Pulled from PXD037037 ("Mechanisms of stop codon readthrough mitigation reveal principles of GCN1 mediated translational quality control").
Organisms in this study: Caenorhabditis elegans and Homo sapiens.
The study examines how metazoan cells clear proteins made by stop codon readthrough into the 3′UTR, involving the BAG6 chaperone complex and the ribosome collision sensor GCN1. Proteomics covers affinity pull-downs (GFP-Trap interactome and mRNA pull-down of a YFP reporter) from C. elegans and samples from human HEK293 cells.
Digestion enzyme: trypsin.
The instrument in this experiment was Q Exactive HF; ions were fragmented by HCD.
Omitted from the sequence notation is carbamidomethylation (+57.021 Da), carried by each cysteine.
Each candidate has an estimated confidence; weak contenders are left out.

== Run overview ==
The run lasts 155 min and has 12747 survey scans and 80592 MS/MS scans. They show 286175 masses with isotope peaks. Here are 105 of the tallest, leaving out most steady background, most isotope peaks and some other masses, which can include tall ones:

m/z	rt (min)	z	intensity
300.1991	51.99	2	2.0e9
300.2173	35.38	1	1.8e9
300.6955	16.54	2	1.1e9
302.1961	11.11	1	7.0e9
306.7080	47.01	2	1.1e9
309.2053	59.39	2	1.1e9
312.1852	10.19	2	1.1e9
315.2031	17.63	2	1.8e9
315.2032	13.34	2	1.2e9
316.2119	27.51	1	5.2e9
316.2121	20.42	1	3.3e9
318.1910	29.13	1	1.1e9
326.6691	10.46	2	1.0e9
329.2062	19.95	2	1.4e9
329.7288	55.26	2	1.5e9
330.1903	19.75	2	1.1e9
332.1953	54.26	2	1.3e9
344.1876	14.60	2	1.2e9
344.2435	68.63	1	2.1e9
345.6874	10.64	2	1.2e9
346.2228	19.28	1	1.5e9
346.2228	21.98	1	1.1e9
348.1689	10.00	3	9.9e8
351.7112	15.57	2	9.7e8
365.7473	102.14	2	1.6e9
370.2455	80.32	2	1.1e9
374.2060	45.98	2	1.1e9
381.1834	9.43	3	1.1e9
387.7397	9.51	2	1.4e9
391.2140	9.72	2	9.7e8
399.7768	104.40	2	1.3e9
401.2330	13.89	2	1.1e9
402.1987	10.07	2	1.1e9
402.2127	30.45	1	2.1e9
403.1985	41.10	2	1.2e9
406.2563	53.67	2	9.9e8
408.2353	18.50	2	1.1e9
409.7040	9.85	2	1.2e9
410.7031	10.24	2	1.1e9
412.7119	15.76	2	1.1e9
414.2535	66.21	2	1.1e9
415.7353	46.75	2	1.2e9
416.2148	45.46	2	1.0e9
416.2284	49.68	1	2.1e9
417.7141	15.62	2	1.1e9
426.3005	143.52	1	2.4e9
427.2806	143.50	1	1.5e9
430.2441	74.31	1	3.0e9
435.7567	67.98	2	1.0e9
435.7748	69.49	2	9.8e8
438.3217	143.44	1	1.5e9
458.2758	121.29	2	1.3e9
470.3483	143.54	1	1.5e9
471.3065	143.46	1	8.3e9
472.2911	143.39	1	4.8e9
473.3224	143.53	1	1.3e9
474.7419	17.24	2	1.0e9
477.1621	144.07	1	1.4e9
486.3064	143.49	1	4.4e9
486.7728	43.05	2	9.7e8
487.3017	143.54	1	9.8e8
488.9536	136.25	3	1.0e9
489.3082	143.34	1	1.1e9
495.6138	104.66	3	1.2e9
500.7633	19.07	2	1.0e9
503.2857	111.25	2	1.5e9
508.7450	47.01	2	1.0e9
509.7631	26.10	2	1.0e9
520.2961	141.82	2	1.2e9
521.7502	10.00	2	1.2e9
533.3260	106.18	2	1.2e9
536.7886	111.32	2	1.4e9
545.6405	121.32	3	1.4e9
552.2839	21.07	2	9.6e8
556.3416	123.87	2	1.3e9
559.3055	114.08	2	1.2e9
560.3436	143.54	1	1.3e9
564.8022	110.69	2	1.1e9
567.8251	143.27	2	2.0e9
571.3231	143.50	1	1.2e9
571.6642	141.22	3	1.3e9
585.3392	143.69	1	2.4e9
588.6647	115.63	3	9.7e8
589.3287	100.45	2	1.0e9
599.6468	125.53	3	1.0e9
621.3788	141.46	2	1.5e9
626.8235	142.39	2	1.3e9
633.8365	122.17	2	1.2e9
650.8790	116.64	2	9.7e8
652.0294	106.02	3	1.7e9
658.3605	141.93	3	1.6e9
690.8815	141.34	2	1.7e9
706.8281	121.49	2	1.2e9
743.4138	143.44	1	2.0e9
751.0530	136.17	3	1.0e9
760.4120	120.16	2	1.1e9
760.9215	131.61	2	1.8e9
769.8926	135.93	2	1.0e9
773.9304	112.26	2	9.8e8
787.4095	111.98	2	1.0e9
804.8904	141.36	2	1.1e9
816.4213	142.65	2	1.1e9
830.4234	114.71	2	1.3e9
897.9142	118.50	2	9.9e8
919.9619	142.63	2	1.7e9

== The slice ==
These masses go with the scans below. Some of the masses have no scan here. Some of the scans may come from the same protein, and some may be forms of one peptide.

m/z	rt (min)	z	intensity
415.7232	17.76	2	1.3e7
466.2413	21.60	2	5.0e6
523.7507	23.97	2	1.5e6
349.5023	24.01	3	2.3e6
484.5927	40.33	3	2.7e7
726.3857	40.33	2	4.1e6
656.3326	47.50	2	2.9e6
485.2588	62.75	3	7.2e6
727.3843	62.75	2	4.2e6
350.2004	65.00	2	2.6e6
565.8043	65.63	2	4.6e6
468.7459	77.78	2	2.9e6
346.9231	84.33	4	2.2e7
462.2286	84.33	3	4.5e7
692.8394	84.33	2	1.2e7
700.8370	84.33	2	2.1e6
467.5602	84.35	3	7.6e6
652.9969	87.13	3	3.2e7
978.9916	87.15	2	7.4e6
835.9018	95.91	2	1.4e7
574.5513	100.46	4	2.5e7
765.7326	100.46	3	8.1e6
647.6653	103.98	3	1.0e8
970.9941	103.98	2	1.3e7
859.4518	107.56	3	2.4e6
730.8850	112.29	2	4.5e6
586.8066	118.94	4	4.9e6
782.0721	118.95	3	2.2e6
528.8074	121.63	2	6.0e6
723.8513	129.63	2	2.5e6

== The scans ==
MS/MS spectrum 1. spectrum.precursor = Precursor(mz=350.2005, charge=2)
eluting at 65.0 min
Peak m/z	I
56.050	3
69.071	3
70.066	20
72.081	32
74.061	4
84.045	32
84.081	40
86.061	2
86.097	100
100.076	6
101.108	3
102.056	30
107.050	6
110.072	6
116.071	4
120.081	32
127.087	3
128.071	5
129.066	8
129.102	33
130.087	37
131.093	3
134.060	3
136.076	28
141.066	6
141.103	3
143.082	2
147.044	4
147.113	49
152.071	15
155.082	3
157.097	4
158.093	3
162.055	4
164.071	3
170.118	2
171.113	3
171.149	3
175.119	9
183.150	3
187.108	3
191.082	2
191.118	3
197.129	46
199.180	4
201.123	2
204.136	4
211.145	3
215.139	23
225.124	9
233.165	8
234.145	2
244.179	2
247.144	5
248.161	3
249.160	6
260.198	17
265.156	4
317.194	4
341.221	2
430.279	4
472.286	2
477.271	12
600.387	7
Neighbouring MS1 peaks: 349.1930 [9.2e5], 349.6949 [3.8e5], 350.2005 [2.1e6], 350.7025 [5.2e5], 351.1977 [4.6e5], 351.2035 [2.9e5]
Peptide matches: unassigned

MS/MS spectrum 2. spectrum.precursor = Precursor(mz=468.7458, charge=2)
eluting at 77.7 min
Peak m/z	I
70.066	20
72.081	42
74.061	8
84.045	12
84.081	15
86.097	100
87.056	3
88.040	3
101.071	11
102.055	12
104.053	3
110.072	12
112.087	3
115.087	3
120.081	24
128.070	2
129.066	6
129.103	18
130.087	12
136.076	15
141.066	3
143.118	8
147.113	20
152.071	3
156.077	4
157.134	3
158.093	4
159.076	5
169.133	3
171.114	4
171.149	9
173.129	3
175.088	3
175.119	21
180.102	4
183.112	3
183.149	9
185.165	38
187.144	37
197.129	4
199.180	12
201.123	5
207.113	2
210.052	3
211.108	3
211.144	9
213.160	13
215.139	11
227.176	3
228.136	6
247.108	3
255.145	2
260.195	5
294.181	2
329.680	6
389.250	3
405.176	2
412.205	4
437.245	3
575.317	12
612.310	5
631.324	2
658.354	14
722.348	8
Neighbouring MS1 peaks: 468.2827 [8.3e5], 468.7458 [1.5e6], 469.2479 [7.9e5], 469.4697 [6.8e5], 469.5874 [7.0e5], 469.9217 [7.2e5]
Peptide matches:
1. TLM[Oxidation]GELTR (strong, 95%)
Source protein: Probable NADH dehydrogenase [ubiquinone] iron-sulfur protein 2, mitochondrial (gas-1, Q93873)
Marked peaks:
ion	m/z
a1	74.061
E-H2O immonium	84.045
L/I immonium	86.097
E immonium	102.055
M immonium	104.053
R-NH3 immonium	112.087
y1-NH3	158.093
y1	175.119
a2	187.144
b2-H2O	197.129
b2	215.139
y3	389.250
y5	575.317
y6-CH4SO	658.354
y6	722.348

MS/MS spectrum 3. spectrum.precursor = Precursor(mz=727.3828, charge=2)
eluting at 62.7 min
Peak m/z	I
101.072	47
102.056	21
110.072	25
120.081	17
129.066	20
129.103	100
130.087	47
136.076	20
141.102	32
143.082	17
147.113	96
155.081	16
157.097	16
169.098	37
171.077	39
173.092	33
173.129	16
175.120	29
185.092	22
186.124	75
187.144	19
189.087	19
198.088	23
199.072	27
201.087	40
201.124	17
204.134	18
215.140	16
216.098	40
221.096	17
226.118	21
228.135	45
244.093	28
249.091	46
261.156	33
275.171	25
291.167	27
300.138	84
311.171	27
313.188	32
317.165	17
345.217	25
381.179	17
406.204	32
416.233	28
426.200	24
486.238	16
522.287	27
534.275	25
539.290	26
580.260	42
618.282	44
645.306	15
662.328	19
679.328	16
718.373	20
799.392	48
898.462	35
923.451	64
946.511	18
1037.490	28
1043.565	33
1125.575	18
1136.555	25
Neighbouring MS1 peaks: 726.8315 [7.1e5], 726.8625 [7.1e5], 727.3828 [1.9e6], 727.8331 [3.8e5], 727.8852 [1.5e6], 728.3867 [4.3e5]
Peptide matches:
1. QSLNIVHQCLNK (very strong, 99%)
Source protein: Probable NADH dehydrogenase [ubiquinone] iron-sulfur protein 2, mitochondrial (gas-1, Q93873)
Marked peaks:
ion	m/z
a1	101.072
H immonium	110.072
y1-H2O	129.103
y1-NH3	130.087
y1	147.113
b2-H2O	198.088
b2-NH3	199.072
b2	216.098
y2	261.156
b3-H2O	311.171
b4-NH3	426.200
y4	534.275
b5-NH3	539.290
y5-NH3	645.306
y5	662.328
precursor-H2O^2	718.373
y6	799.392
y7	898.462
y9	1125.575

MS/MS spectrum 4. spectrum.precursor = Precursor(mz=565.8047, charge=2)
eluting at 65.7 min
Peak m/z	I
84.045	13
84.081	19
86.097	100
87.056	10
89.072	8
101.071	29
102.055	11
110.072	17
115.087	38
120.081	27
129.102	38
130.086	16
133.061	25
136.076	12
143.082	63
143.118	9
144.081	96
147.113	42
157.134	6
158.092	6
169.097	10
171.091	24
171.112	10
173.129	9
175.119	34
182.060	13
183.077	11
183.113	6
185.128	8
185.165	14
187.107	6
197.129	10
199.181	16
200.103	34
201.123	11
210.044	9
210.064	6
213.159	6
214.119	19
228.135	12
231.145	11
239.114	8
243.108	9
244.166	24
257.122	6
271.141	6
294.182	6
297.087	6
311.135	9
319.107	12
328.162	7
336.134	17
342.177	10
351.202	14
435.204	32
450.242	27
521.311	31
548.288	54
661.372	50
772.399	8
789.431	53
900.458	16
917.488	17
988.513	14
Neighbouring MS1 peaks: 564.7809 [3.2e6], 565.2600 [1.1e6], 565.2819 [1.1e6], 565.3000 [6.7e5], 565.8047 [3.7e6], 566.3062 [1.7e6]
Peptide matches: no confident match

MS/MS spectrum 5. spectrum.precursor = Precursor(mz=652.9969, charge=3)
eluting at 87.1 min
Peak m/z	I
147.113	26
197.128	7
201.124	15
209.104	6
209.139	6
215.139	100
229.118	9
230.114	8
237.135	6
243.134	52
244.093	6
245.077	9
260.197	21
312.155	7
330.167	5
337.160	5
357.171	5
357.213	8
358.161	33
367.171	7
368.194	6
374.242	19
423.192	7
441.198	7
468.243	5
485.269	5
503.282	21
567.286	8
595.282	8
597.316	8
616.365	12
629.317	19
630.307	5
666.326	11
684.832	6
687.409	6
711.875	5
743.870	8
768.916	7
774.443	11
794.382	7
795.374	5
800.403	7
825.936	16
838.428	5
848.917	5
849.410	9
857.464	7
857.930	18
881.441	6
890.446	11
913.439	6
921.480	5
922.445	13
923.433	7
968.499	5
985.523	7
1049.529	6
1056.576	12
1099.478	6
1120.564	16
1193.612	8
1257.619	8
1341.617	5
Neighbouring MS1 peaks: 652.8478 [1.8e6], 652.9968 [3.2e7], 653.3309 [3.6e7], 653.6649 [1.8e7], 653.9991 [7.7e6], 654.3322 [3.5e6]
Peptide matches:
1. IEDLTQHAQM[Oxidation]SAIENLK (very strong, 99%)
Source protein: Nascent polypeptide-associated complex subunit alpha (icd-2, Q86S66)
Marked peaks:
ion	m/z
y1	147.113
int(DL-CO)	201.124
int(HA)	209.104
a2	215.139
int(DL)	229.118
int(TQ)	230.114
b2	243.134
int(EN)	244.093
int(ED)	245.077
y2	260.197
a3	330.167
int(QHA)	337.160
y3-NH3	357.213
b3	358.161
int(TQH)	367.171
y3	374.242
y4-H2O	485.269
y4	503.282
y11-CH4SO^2	597.316
y5	616.365
y11^2	629.317
y12-NH3^2	684.832
y6	687.409
y13-CH4SO^2	711.875
y13^2	743.870
y7	774.443
y14^2	800.403
y15-H2O^2	848.917
b15^2	849.410
y15^2	857.930
b8-H2O	890.446
y16-H2O^2	913.439
y8	921.480
y16^2	922.445
y9	1049.529
y10-CH4SO	1056.576
y10	1120.564
y11	1257.619
b12	1341.617

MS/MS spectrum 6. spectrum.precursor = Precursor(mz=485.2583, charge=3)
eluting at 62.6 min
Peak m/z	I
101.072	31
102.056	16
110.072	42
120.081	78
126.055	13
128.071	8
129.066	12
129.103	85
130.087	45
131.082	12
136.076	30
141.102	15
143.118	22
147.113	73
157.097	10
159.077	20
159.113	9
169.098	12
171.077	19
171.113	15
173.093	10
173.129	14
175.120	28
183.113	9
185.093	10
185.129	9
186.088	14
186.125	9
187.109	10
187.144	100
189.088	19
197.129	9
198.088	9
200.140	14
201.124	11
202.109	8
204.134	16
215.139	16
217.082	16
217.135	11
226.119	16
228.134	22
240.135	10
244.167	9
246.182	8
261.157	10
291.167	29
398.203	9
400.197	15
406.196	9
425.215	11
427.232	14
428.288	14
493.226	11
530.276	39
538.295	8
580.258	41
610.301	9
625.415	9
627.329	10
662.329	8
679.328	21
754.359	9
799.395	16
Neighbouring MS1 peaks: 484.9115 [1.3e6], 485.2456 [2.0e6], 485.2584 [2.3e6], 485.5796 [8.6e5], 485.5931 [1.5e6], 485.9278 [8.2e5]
The same neutral mass as scan 3, at another charge and at about the same time. Recurring here: that scan's y1, y2, y5 and y6.
Peptide matches:
1. QSLNIVHQCLNK (strong, 90%)
Source protein: Probable NADH dehydrogenase [ubiquinone] iron-sulfur protein 2, mitochondrial (gas-1, Q93873)
Marked peaks:
ion	m/z
a1	101.072
H immonium	110.072
y1-H2O	129.103
y1-NH3	130.087
y2^2	131.082
y1	147.113
b2-H2O	198.088
y2	261.157
y6^2	400.197
b4-H2O	425.215
b5-H2O	538.295
y5	662.329
y6	799.395

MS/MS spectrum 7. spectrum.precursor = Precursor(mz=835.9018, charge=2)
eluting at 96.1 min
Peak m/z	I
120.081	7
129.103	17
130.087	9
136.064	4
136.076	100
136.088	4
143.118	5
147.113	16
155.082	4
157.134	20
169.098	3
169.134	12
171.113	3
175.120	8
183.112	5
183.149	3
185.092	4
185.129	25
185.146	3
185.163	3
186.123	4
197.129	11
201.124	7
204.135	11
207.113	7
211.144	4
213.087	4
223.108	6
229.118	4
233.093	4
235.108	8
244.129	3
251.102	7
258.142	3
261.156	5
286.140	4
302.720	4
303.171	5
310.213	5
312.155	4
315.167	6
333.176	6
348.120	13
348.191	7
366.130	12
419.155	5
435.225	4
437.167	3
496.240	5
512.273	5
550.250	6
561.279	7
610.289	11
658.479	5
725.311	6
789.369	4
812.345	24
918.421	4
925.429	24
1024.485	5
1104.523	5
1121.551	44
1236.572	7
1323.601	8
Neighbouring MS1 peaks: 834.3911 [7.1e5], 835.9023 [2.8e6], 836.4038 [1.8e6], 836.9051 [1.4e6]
Peptide matches:
1. LAYSDPVLSDNYEGK (very strong, 99%)
Source protein: a variant or close relative of Probable NADH dehydrogenase [ubiquinone] iron-sulfur protein 2, mitochondrial (gas-1, Q93873)
Marked peaks:
ion	m/z
y1-H2O	129.103
y1-NH3	130.087
Y immonium	136.076
y1	147.113
a2	157.134
int(PV-CO)	169.134
int(LS-H2O)	183.112
int(DP-CO)	185.092
b2	185.129
y2-H2O	186.123
int(PV)	197.129
int(LS)	201.124
y2	204.135
int(AY-CO)	207.113
int(DP)	213.087
int(YS-CO)	223.108
int(YS-H2O)	233.093
int(AY)	235.108
int(YS)	251.102
int(PVL)	310.213
int(DPV)	312.155
y3-H2O	315.167
y3	333.176
int(YSD-H2O)	348.120
b3	348.191
int(YSD)	366.130
b4	435.225
int(AYSD)	437.167
y4	496.240
int(PVLSD)	512.273
b5	550.250
y10^2	561.279
y5	610.289
y6	725.311
y7	812.345
y8	925.429
y9	1024.485
y10-NH3	1104.523
y10	1121.551
y11	1236.572
y12	1323.601

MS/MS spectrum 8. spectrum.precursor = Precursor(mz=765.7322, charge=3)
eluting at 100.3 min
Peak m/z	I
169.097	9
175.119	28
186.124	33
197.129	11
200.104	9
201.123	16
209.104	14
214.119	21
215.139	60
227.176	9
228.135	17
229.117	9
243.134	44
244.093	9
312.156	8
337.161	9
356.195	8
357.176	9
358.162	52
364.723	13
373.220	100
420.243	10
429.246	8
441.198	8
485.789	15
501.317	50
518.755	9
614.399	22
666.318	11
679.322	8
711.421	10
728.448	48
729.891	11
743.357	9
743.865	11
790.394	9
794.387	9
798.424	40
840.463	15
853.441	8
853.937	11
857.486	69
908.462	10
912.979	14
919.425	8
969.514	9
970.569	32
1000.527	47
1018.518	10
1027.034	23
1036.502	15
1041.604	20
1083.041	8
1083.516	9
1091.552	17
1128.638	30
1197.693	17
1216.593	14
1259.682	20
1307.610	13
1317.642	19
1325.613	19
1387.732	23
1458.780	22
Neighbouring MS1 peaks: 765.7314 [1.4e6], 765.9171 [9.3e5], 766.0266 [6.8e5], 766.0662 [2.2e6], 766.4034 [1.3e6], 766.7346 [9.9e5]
Against scan 5, this peptide measures about 338.21 Da heavier. Shared peaks include that scan's b2 and b3. Shifted by that mass, divided by the ion's charge: scan 5's y8 to 1259.682 (y11 here), y9 to 1387.732 (y12 here), y10 to 1458.780 (y13 here), y11^2 to 798.424 (y14^2 here), y13^2 to 912.979 (y16^2 here).
Peptide matches:
1. IEDLTQHAQMSAIENLKPTR (very strong, 99%)
Source protein: Nascent polypeptide-associated complex subunit alpha (icd-2, Q86S66)
Marked peaks:
ion	m/z
y1	175.119
int(AQ)	200.104
int(DL-CO)	201.123
int(HA)	209.104
a2	215.139
int(NL)	228.135
int(DL)	229.117
b2	243.134
int(EN)	244.093
int(QHA)	337.161
y3-NH3	356.195
int(IEN)	357.176
b3	358.162
y6^2	364.723
y3	373.220
y7-H2O^2	420.243
y7^2	429.246
y8^2	485.789
y4	501.317
b9^2	518.755
y5	614.399
y6-NH3	711.421
y6	728.448
y13^2	729.891
y14^2	798.424
y7-NH3	840.463
y15-H2O^2	853.441
y15-NH3^2	853.937
y7	857.486
b8	908.462
y16^2	912.979
y17^2	969.514
y8	970.569
y18-NH3^2	1018.518
y18^2	1027.034
b9	1036.502
y9	1041.604
y19-NH3^2	1083.041
y19^2	1091.552
y10	1128.638
y11	1259.682
b12-H2O	1307.610
b12	1325.613
y12	1387.732
y13	1458.780

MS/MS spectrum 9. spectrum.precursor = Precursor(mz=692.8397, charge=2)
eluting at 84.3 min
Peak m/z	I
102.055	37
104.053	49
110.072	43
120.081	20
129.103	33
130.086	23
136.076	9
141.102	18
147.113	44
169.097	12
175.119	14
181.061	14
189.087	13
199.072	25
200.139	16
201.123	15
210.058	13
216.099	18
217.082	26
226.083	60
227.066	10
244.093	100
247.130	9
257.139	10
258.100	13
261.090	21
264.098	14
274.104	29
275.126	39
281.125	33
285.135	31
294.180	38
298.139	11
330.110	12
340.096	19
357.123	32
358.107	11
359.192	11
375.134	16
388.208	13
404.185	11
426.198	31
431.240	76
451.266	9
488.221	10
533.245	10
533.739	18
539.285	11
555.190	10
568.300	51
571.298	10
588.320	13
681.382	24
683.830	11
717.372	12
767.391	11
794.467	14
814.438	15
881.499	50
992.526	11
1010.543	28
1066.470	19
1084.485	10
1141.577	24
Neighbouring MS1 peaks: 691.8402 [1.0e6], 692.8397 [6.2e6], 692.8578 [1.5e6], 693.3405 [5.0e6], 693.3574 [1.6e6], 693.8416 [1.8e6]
Peptide matches:
1. ENMESLIHHFK (very strong, 99%)
Source protein: Probable NADH dehydrogenase [ubiquinone] iron-sulfur protein 2, mitochondrial (gas-1, Q93873)
Marked peaks:
ion	m/z
a1	102.055
M immonium	104.053
H immonium	110.072
F immonium	120.081
y1-H2O	129.103
y1-NH3	130.086
y1	147.113
int(ES-CO)	189.087
int(ES-H2O)	199.072
int(SL)	201.123
a2	216.099
int(ES)	217.082
b2-H2O	226.083
b2-NH3	227.066
b2	244.093
int(HH-CO)	247.130
int(HF-CO)	257.139
int(ME)	261.090
int(HH)	275.126
int(HF)	285.135
y2	294.180
b3-H2O	357.123
b3-NH3	358.107
b3	375.134
int(IHH)	388.208
y3	431.240
int(SLIH)	451.266
y4	568.300
y9^2	571.298
y5	681.382
precursor-H2O^2	683.830
y6	794.467
y7	881.499
y8-H2O	992.526
y8	1010.543
y9	1141.577

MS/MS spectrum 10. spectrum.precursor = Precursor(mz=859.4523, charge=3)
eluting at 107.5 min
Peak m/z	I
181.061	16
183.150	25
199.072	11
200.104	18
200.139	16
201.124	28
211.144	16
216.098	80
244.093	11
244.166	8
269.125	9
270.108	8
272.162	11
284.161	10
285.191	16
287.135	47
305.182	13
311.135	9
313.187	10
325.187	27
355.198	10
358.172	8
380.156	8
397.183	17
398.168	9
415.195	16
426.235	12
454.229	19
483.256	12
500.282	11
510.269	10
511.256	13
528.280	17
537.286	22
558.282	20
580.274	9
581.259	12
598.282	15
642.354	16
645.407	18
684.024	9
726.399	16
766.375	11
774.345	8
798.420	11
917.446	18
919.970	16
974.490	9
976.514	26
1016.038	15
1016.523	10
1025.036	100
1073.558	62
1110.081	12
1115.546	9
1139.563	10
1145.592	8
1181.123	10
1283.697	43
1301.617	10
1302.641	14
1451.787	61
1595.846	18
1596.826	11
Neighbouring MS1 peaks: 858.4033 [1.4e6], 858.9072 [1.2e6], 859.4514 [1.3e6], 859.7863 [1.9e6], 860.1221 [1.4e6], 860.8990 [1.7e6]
Peptide matches:
1. SQAAGLPLNEGSPAPLPSEDRAISAK (very strong, 99%)
Source protein: Mitochondrial Ribosomal Protein, Large (mrpl-12, O18180)
Marked peaks:
ion	m/z
int(LP-CO)	183.150
b2-NH3	199.072
int(QA)	200.104
y2-H2O	200.139
y2-NH3	201.124
int(LP)	211.144
b2	216.098
int(NE)	244.093
b3-H2O	269.125
b3-NH3	270.108
int(AIS)	272.162
b3	287.135
y3	305.182
int(AAGL)	313.187
int(PLN)	325.187
b4	358.172
b5-H2O	397.183
b5-NH3	398.168
b5	415.195
int(PLNE)	454.229
a6	500.282
b6-H2O	510.269
b6-NH3	511.256
b6	528.280
y10^2	537.286
int(PLNEGS)	598.282
y12^2	642.354
y6	645.407
y14^2	726.399
y16^2	798.420
y18^2	919.970
y9	976.514
y20-H2O^2	1016.038
y20-NH3^2	1016.523
y20^2	1025.036
y10	1073.558
y22^2	1110.081
y23^2	1145.592
y24^2	1181.123
y12	1283.697
y14	1451.787
y16	1595.846

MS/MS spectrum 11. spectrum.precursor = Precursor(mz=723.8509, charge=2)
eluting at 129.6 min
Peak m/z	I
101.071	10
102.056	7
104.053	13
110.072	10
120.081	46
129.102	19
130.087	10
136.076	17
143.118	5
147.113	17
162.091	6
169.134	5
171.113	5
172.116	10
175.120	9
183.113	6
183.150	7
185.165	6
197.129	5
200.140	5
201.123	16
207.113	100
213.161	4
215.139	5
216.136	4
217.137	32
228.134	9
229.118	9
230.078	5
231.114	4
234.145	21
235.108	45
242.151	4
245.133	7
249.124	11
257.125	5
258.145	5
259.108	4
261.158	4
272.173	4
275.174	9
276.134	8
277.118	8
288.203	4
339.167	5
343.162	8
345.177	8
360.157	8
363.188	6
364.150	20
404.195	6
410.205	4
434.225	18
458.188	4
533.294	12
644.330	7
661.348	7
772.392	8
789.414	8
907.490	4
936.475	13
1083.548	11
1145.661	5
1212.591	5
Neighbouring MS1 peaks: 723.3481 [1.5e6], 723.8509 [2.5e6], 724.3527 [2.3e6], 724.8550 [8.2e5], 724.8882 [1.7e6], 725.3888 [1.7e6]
Peptide matches:
1. SFEFFQQVAESK (very strong, 99%)
Source protein: 5'-3' exoribonuclease 2 homolog (xrn-2, Q9U299)
Marked peaks:
ion	m/z
Q immonium	101.071
E immonium	102.056
F immonium	120.081
y1-H2O	129.102
y1-NH3	130.087
int(VA-CO)	143.118
y1	147.113
int(VA)	171.113
int(QV-CO)	200.140
a2	207.113
y2-H2O	216.136
int(QV)	228.134
y2	234.145
b2	235.108
int(FE-CO)	249.124
int(QQ)	257.125
int(FE-H2O)	259.108
int(FQ)	276.134
int(FE)	277.118
y3-H2O	345.177
y3	363.188
b3	364.150
int(FQQ)	404.195
y4	434.225
y5	533.294
y6-NH3	644.330
y6	661.348
y7-NH3	772.392
y7	789.414
y8	936.475
y9	1083.548
y10	1212.591

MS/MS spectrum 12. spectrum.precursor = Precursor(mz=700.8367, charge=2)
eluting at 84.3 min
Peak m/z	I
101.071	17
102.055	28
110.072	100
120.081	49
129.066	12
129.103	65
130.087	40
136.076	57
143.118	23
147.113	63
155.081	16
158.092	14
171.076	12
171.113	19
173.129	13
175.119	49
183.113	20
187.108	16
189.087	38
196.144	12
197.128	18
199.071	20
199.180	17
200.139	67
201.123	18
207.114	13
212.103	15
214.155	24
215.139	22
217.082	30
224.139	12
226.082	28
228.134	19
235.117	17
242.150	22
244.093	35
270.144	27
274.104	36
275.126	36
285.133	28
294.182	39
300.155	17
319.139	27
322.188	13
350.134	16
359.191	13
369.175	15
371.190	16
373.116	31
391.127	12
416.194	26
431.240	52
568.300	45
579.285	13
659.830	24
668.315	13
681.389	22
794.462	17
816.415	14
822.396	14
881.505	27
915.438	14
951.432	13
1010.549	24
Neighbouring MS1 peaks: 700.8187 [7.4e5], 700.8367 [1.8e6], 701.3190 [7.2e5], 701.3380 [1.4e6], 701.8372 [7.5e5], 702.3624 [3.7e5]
Against scan 9, the neutral mass is about 15.99 Da heavier. The peaks in common include scan 9's y1, y2, y3, y4, y5, y6, y7 and y8. Moved by the same mass, divided by the ion's charge: scan 9's b3 to 391.127, y9^2 to 579.285.
Peptide matches:
1. ENM[Oxidation]ESLIHHFK (very strong, 99%)
Source protein: Probable NADH dehydrogenase [ubiquinone] iron-sulfur protein 2, mitochondrial (gas-1, Q93873)
Marked peaks:
ion	m/z
a1	102.055
H immonium	110.072
F immonium	120.081
y1-H2O	129.103
y1-NH3	130.087
y1	147.113
b2-H2O	226.082
b2	244.093
y2	294.182
b3-H2O	373.116
b3	391.127
y3	431.240
y4	568.300
y9^2	579.285
y5	681.389
y6	794.462
y7	881.505
y8	1010.549

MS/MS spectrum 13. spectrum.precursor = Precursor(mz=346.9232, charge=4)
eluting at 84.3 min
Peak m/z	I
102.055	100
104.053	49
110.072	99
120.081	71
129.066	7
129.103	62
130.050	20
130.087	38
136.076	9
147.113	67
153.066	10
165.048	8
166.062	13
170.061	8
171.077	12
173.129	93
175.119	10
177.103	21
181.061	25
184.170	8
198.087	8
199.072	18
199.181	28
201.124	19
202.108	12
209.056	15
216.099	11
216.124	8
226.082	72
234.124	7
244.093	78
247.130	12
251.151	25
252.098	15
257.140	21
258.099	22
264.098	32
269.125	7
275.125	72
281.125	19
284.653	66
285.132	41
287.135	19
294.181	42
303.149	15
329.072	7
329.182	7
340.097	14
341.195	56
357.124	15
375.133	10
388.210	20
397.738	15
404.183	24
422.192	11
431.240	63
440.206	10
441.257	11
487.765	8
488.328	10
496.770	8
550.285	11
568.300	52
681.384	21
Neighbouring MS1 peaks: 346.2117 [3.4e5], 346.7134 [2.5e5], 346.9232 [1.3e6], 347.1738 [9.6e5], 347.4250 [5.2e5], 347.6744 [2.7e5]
The same neutral mass as scan 9, at another charge and at about the same time. Shared peaks include that scan's b2, b3, y1, y2, y3, y4 and y5.
Peptide matches:
1. ENMESLIHHFK (very strong, 99%)
Source protein: Probable NADH dehydrogenase [ubiquinone] iron-sulfur protein 2, mitochondrial (gas-1, Q93873)
Marked peaks:
ion	m/z
a1	102.055
M immonium	104.053
H immonium	110.072
F immonium	120.081
y1-H2O	129.103
y1-NH3	130.087
y1	147.113
int(SL-CO)	173.129
int(SL)	201.124
a2	216.099
y3^2	216.124
b2-H2O	226.082
b2	244.093
int(HH-CO)	247.130
int(IH)	251.151
int(HH)	275.125
y4^2	284.653
y2	294.181
y5^2	341.195
b3-H2O	357.124
b3	375.133
int(IHH)	388.210
y6^2	397.738
int(HHF)	422.192
y3	431.240
y7^2	441.257
y8-H2O^2	496.770
y4	568.300
y5	681.384

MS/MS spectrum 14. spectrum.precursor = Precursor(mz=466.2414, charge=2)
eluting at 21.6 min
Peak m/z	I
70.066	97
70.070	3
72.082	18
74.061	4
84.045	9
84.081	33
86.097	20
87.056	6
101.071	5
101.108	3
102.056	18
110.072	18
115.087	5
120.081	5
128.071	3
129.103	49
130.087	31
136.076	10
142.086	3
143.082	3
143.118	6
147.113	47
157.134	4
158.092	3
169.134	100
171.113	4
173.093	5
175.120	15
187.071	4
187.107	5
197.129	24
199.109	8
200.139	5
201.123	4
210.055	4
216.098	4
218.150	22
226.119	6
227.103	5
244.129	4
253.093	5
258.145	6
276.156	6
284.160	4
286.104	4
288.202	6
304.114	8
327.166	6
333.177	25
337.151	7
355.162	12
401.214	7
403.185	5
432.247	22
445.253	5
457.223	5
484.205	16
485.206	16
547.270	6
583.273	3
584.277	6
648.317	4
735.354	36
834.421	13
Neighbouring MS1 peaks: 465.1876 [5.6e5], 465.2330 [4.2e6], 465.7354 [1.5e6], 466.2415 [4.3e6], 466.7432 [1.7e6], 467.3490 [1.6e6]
Peptide matches:
1. PVSTDVGEK (very strong, 99%)
Source protein: Cell division control protein 42 homolog (cdc-42, Q05062)
Marked peaks:
ion	m/z
P immonium	70.066
V immonium	72.082
T immonium	74.061
E-H2O immonium	84.045
K-NH3 immonium	84.081
K immonium	101.108
E immonium	102.056
y1-H2O	129.103
y1-NH3	130.087
y1	147.113
a2	169.134
int(GE)	187.071
int(VS)	187.107
b2	197.129
y2-H2O	258.145
y2	276.156
b3	284.160
int(STD-H2O)	286.104
int(STD)	304.114
y3	333.177
int(VSTD)	403.185
y4	432.247
y5	547.270
y6	648.317
y7	735.354
y8	834.421

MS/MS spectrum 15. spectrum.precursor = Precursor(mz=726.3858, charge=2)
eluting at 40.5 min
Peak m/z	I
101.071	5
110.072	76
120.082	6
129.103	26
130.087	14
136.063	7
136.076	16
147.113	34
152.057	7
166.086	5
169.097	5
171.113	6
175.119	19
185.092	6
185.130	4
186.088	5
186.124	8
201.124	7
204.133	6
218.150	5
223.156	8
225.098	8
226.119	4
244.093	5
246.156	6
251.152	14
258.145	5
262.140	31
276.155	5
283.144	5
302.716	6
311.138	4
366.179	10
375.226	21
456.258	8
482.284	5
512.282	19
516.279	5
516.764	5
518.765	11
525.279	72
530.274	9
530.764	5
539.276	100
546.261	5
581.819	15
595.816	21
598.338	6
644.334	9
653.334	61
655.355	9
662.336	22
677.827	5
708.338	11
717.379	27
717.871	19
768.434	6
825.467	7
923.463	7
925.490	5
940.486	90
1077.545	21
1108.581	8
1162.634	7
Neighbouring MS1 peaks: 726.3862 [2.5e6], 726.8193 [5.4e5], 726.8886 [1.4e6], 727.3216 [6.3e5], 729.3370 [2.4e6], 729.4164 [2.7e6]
Peptide matches:
1. RVAEAAGLGDHIDK (very strong, 99%)
Source protein: Nascent polypeptide-associated complex subunit alpha (icd-2, Q86S66)
Marked peaks:
ion	m/z
H immonium	110.072
y1-H2O	129.103
y1-NH3	130.087
y1	147.113
int(VA)	171.113
int(HI-CO)	223.156
int(HI)	251.152
y2	262.140
int(DHI)	366.179
y3	375.226
b4	456.258
y4	512.282
b11-H2O^2	530.274
b11-NH3^2	530.764
b11^2	539.276
b12^2	595.816
b6	598.338
b13-H2O^2	644.334
b13^2	653.334
b7	655.355
precursor-H2O^2	717.379
precursor-NH3^2	717.871
b8	768.434
b9	825.467
b10-NH3	923.463
y9	925.490
b10	940.486
b11	1077.545

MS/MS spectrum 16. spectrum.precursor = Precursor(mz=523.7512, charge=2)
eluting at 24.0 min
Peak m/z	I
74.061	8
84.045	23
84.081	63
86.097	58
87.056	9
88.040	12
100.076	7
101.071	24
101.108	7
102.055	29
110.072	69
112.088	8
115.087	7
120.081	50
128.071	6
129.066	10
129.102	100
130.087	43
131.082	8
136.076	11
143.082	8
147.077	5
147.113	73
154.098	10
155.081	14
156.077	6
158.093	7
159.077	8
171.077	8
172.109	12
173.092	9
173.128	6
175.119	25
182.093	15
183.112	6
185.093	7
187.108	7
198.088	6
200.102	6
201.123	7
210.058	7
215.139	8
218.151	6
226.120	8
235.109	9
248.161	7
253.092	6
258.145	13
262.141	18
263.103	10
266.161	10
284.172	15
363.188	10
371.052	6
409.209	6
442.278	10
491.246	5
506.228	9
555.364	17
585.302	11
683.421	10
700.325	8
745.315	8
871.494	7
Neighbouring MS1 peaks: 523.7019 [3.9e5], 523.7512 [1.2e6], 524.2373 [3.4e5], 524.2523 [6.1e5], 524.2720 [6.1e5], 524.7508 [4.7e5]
Peptide matches:
1. QAFDSVDHK (very strong, 98%)
Source protein: DnaJ homolog subfamily C member 2 (dnj-11, Q94216)
Marked peaks:
ion	m/z
Q-NH3 immonium	84.045
K-NH3 immonium	84.081
D immonium	88.040
a1	101.071
K immonium	101.108
H immonium	110.072
F immonium	120.081
y1-H2O	129.102
y1-NH3	130.087
y1	147.113
a2	172.109
b2-H2O	182.093
b2	200.102
y2-H2O	266.161
y2	284.172
y5	585.302
y6	700.325
b7-H2O	745.315

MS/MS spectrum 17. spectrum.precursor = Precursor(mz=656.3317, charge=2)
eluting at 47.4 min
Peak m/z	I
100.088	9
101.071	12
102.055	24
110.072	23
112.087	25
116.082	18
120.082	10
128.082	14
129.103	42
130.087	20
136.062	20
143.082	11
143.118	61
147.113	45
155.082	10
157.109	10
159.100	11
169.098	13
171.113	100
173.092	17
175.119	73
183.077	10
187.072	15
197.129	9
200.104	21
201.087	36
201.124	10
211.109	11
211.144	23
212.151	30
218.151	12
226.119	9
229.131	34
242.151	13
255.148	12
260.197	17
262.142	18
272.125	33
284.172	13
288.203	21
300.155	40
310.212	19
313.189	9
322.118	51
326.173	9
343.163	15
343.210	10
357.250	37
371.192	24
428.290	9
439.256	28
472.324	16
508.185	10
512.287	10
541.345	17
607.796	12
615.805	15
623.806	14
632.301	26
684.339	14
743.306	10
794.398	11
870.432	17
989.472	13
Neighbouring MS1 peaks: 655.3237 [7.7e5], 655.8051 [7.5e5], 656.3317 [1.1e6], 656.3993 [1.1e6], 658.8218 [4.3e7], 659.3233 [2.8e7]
Peptide matches: unidentified

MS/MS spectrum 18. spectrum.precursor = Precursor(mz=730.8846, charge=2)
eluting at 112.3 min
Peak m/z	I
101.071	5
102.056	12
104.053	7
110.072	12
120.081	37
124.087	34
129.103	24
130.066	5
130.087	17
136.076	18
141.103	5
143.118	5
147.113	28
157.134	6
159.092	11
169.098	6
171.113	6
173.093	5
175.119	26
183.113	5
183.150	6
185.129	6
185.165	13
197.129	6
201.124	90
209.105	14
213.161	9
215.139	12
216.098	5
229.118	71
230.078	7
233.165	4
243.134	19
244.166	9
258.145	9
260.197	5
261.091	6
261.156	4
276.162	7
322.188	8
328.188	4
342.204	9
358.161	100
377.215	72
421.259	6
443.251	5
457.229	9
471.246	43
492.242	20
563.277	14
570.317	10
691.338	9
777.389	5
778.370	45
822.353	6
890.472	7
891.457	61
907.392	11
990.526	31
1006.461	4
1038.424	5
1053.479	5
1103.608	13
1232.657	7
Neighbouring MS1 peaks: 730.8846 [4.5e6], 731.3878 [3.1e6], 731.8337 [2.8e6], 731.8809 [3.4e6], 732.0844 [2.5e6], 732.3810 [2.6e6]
Peptide matches:
1. DIELVISQAN[Deamidated]TTR (very strong, 99%)
Source protein: Nascent polypeptide-associated complex subunit alpha (icd-2, Q86S66)
Marked peaks:
ion	m/z
Q immonium	101.071
E immonium	102.056
y1	175.119
int(LV-CO)	185.165
a2	201.124
int(LV)	213.161
int(IE-CO)	215.139
int(SQ)	216.098
b2	229.118
int(IE)	243.134
int(ELV)	342.204
b3	358.161
y3	377.215
a4	443.251
b4	471.246
y4	492.242
y5	563.277
b5	570.317
y6	691.338
y7	778.370
y8	891.457
y9	990.526
y10	1103.608
y11	1232.657

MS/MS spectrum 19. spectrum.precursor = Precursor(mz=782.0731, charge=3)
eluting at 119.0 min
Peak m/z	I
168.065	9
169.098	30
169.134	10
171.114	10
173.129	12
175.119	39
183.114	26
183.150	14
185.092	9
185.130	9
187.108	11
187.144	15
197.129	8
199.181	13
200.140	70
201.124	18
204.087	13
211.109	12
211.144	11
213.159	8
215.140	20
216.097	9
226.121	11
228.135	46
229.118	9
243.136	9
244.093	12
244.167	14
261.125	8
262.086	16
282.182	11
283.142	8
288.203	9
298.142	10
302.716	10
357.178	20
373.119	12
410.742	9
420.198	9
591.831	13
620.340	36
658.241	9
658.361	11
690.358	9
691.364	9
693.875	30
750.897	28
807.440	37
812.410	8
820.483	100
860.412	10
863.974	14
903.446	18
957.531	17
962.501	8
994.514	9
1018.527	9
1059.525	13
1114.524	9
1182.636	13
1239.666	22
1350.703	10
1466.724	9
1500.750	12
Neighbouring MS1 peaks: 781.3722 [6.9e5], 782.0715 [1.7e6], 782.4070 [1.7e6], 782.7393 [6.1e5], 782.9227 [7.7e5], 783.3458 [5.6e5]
Peptide matches:
1. NLENM[Oxidation]ILNFGPQHPAAHGVLR (very strong, 99%)
Source protein: Probable NADH dehydrogenase [ubiquinone] iron-sulfur protein 2, mitochondrial (gas-1, Q93873)
Marked peaks:
ion	m/z
int(PA)	169.098
y1	175.119
a2	200.140
b2-NH3	211.109
int(VL)	213.159
int(LE-CO)	215.140
int(EN-CO)	216.097
int(PQ)	226.121
b2	228.135
int(LE)	243.136
int(EN)	244.093
int(M[Oxidation]I)	261.125
int(NM[Oxidation])	262.086
int(GPQ)	283.142
y2	288.203
b3	357.178
y8^2	410.742
int(GPQH)	420.198
y11^2	591.831
y12^2	620.340
y13^2	693.875
y14^2	750.897
y15^2	807.440
y8	820.483
y16^2	863.974
y9	957.531
y18^2	994.514
y11	1182.636
y12	1239.666

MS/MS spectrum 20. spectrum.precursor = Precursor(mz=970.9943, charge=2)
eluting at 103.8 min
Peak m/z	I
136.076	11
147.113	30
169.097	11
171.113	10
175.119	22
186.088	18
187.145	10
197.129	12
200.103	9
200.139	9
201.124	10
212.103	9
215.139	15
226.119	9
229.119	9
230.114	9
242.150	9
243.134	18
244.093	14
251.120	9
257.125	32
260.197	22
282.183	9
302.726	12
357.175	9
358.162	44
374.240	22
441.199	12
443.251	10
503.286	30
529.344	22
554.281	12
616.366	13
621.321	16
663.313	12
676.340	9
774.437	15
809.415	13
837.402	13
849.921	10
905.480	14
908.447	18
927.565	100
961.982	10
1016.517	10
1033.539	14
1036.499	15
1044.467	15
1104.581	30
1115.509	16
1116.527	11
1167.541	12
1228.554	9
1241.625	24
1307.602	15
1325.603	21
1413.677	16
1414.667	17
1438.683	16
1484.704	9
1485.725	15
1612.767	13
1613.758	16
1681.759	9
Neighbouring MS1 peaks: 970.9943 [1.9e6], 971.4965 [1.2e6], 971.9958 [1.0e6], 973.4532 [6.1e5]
Relative to scan 5, the neutral mass is about 15.99 Da lighter. Shared peaks include scan 5's b2, b3, y1, y2, y3, y4, y5 and y7. Moved by the same mass: that scan's b12 to 1325.603, y8 to 905.480, y9 to 1033.539, y10 to 1104.581, y11 to 1241.625.
Peptide matches:
1. IEDLTQHAQMSAIENLK (very strong, 99%)
Source protein: Nascent polypeptide-associated complex subunit alpha (icd-2, Q86S66)
Marked peaks:
ion	m/z
y1	147.113
int(AQ)	200.103
int(DL-CO)	201.124
int(TQ-H2O)	212.103
a2	215.139
int(DL)	229.119
int(TQ)	230.114
b2	243.134
int(EN)	244.093
y2	260.197
int(IEN)	357.175
b3	358.162
y3	374.240
y4	503.286
b5-H2O	554.281
y5	616.366
y11^2	621.321
b12^2	663.313
y12-H2O^2	676.340
y7	774.437
a7	809.415
b7	837.402
y15^2	849.921
y8	905.480
b8	908.447
precursor-H2O^2	961.982
y9-NH3	1016.517
y9	1033.539
b9	1036.499
y10	1104.581
b10	1167.541
y11	1241.625
b12-H2O	1307.602
b12	1325.603
b13	1438.683
b15	1681.759

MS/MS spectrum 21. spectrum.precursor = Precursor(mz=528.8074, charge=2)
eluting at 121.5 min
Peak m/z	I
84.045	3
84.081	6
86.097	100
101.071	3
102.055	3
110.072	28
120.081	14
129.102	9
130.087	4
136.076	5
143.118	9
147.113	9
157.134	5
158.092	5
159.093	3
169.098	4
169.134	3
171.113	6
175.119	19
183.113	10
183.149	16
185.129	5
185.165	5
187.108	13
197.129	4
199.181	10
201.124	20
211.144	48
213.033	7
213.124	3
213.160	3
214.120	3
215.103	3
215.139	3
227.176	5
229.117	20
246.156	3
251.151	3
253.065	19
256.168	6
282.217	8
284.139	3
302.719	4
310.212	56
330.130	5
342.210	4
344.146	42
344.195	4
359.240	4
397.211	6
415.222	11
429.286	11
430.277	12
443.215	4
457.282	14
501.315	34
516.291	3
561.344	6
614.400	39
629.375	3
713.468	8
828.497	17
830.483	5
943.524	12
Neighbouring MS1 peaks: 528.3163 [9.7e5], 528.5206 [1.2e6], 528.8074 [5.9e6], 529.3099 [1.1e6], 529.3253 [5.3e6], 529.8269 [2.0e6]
Peptide matches:
1. LDDVIAALAR (very strong, 99%)
Source protein: FHA domain-containing protein (edc-4, A0A8S4QCB9)
Marked peaks:
ion	m/z
L/I immonium	86.097
int(IA-CO)	157.134
y1-NH3	158.092
y1	175.119
int(IA)	185.129
int(VI-CO)	185.165
int(DV-CO)	187.108
a2	201.124
int(VI)	213.160
int(DV)	215.103
b2	229.117
y2	246.156
int(IAA)	256.168
int(DDV)	330.130
y3-NH3	342.210
b3	344.146
y3	359.240
a4	415.222
y4	430.277
b4	443.215
y5	501.315
y6	614.400
y7	713.468
y8	828.497
y9	943.524

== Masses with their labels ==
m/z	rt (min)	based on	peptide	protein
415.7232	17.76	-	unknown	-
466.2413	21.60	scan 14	PVSTDVGEK	cdc-42
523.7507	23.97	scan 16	QAFDSVDHK	dnj-11
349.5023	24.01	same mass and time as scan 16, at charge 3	QAFDSVDHK	dnj-11
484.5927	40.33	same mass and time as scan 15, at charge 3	RVAEAAGLGDHIDK	icd-2
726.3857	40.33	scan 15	RVAEAAGLGDHIDK	icd-2
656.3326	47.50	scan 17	unknown	-
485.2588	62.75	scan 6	QSLNIVHQCLNK	gas-1
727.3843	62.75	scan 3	QSLNIVHQCLNK	gas-1
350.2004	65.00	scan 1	unknown	-
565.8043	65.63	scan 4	unknown	-
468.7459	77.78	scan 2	TLM[Oxidation]GELTR	gas-1
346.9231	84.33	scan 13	ENMESLIHHFK	gas-1
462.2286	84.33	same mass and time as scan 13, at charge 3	ENMESLIHHFK	gas-1
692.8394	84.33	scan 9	ENMESLIHHFK	gas-1
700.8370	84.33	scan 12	ENM[Oxidation]ESLIHHFK	gas-1
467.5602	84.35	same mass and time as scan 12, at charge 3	ENM[Oxidation]ESLIHHFK	gas-1
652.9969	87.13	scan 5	IEDLTQHAQM[Oxidation]SAIENLK	icd-2
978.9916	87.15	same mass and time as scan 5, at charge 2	IEDLTQHAQM[Oxidation]SAIENLK	icd-2
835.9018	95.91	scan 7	LAYSDPVLSDNYEGK	a variant or close relative of gas-1
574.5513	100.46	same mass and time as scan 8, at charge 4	IEDLTQHAQMSAIENLKPTR	icd-2
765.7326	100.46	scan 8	IEDLTQHAQMSAIENLKPTR	icd-2
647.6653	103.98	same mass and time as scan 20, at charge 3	IEDLTQHAQMSAIENLK	icd-2
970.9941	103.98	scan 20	IEDLTQHAQMSAIENLK	icd-2
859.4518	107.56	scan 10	SQAAGLPLNEGSPAPLPSEDRAISAK	mrpl-12
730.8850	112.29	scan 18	DIELVISQAN[Deamidated]TTR	icd-2
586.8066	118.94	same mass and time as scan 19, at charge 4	NLENM[Oxidation]ILNFGPQHPAAHGVLR	gas-1
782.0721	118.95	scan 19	NLENM[Oxidation]ILNFGPQHPAAHGVLR	gas-1
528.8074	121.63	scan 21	LDDVIAALAR	edc-4
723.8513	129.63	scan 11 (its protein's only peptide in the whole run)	SFEFFQQVAESK	xrn-2 (rests on one peptide)

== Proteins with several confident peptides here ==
- Scans 2, 3, 6, 7, 9, 12, 13 and 19: 5 peptides of Probable NADH dehydrogenase [ubiquinone] iron-sulfur protein 2, mitochondrial (gas-1, Q93873) or of its close relatives.
- Scans 5, 8, 15, 18 and 20: 4 peptides of Nascent polypeptide-associated complex subunit alpha (icd-2, Q86S66). These scans cover residues 38-51, 114-133 and 160-172 of its 195 residues.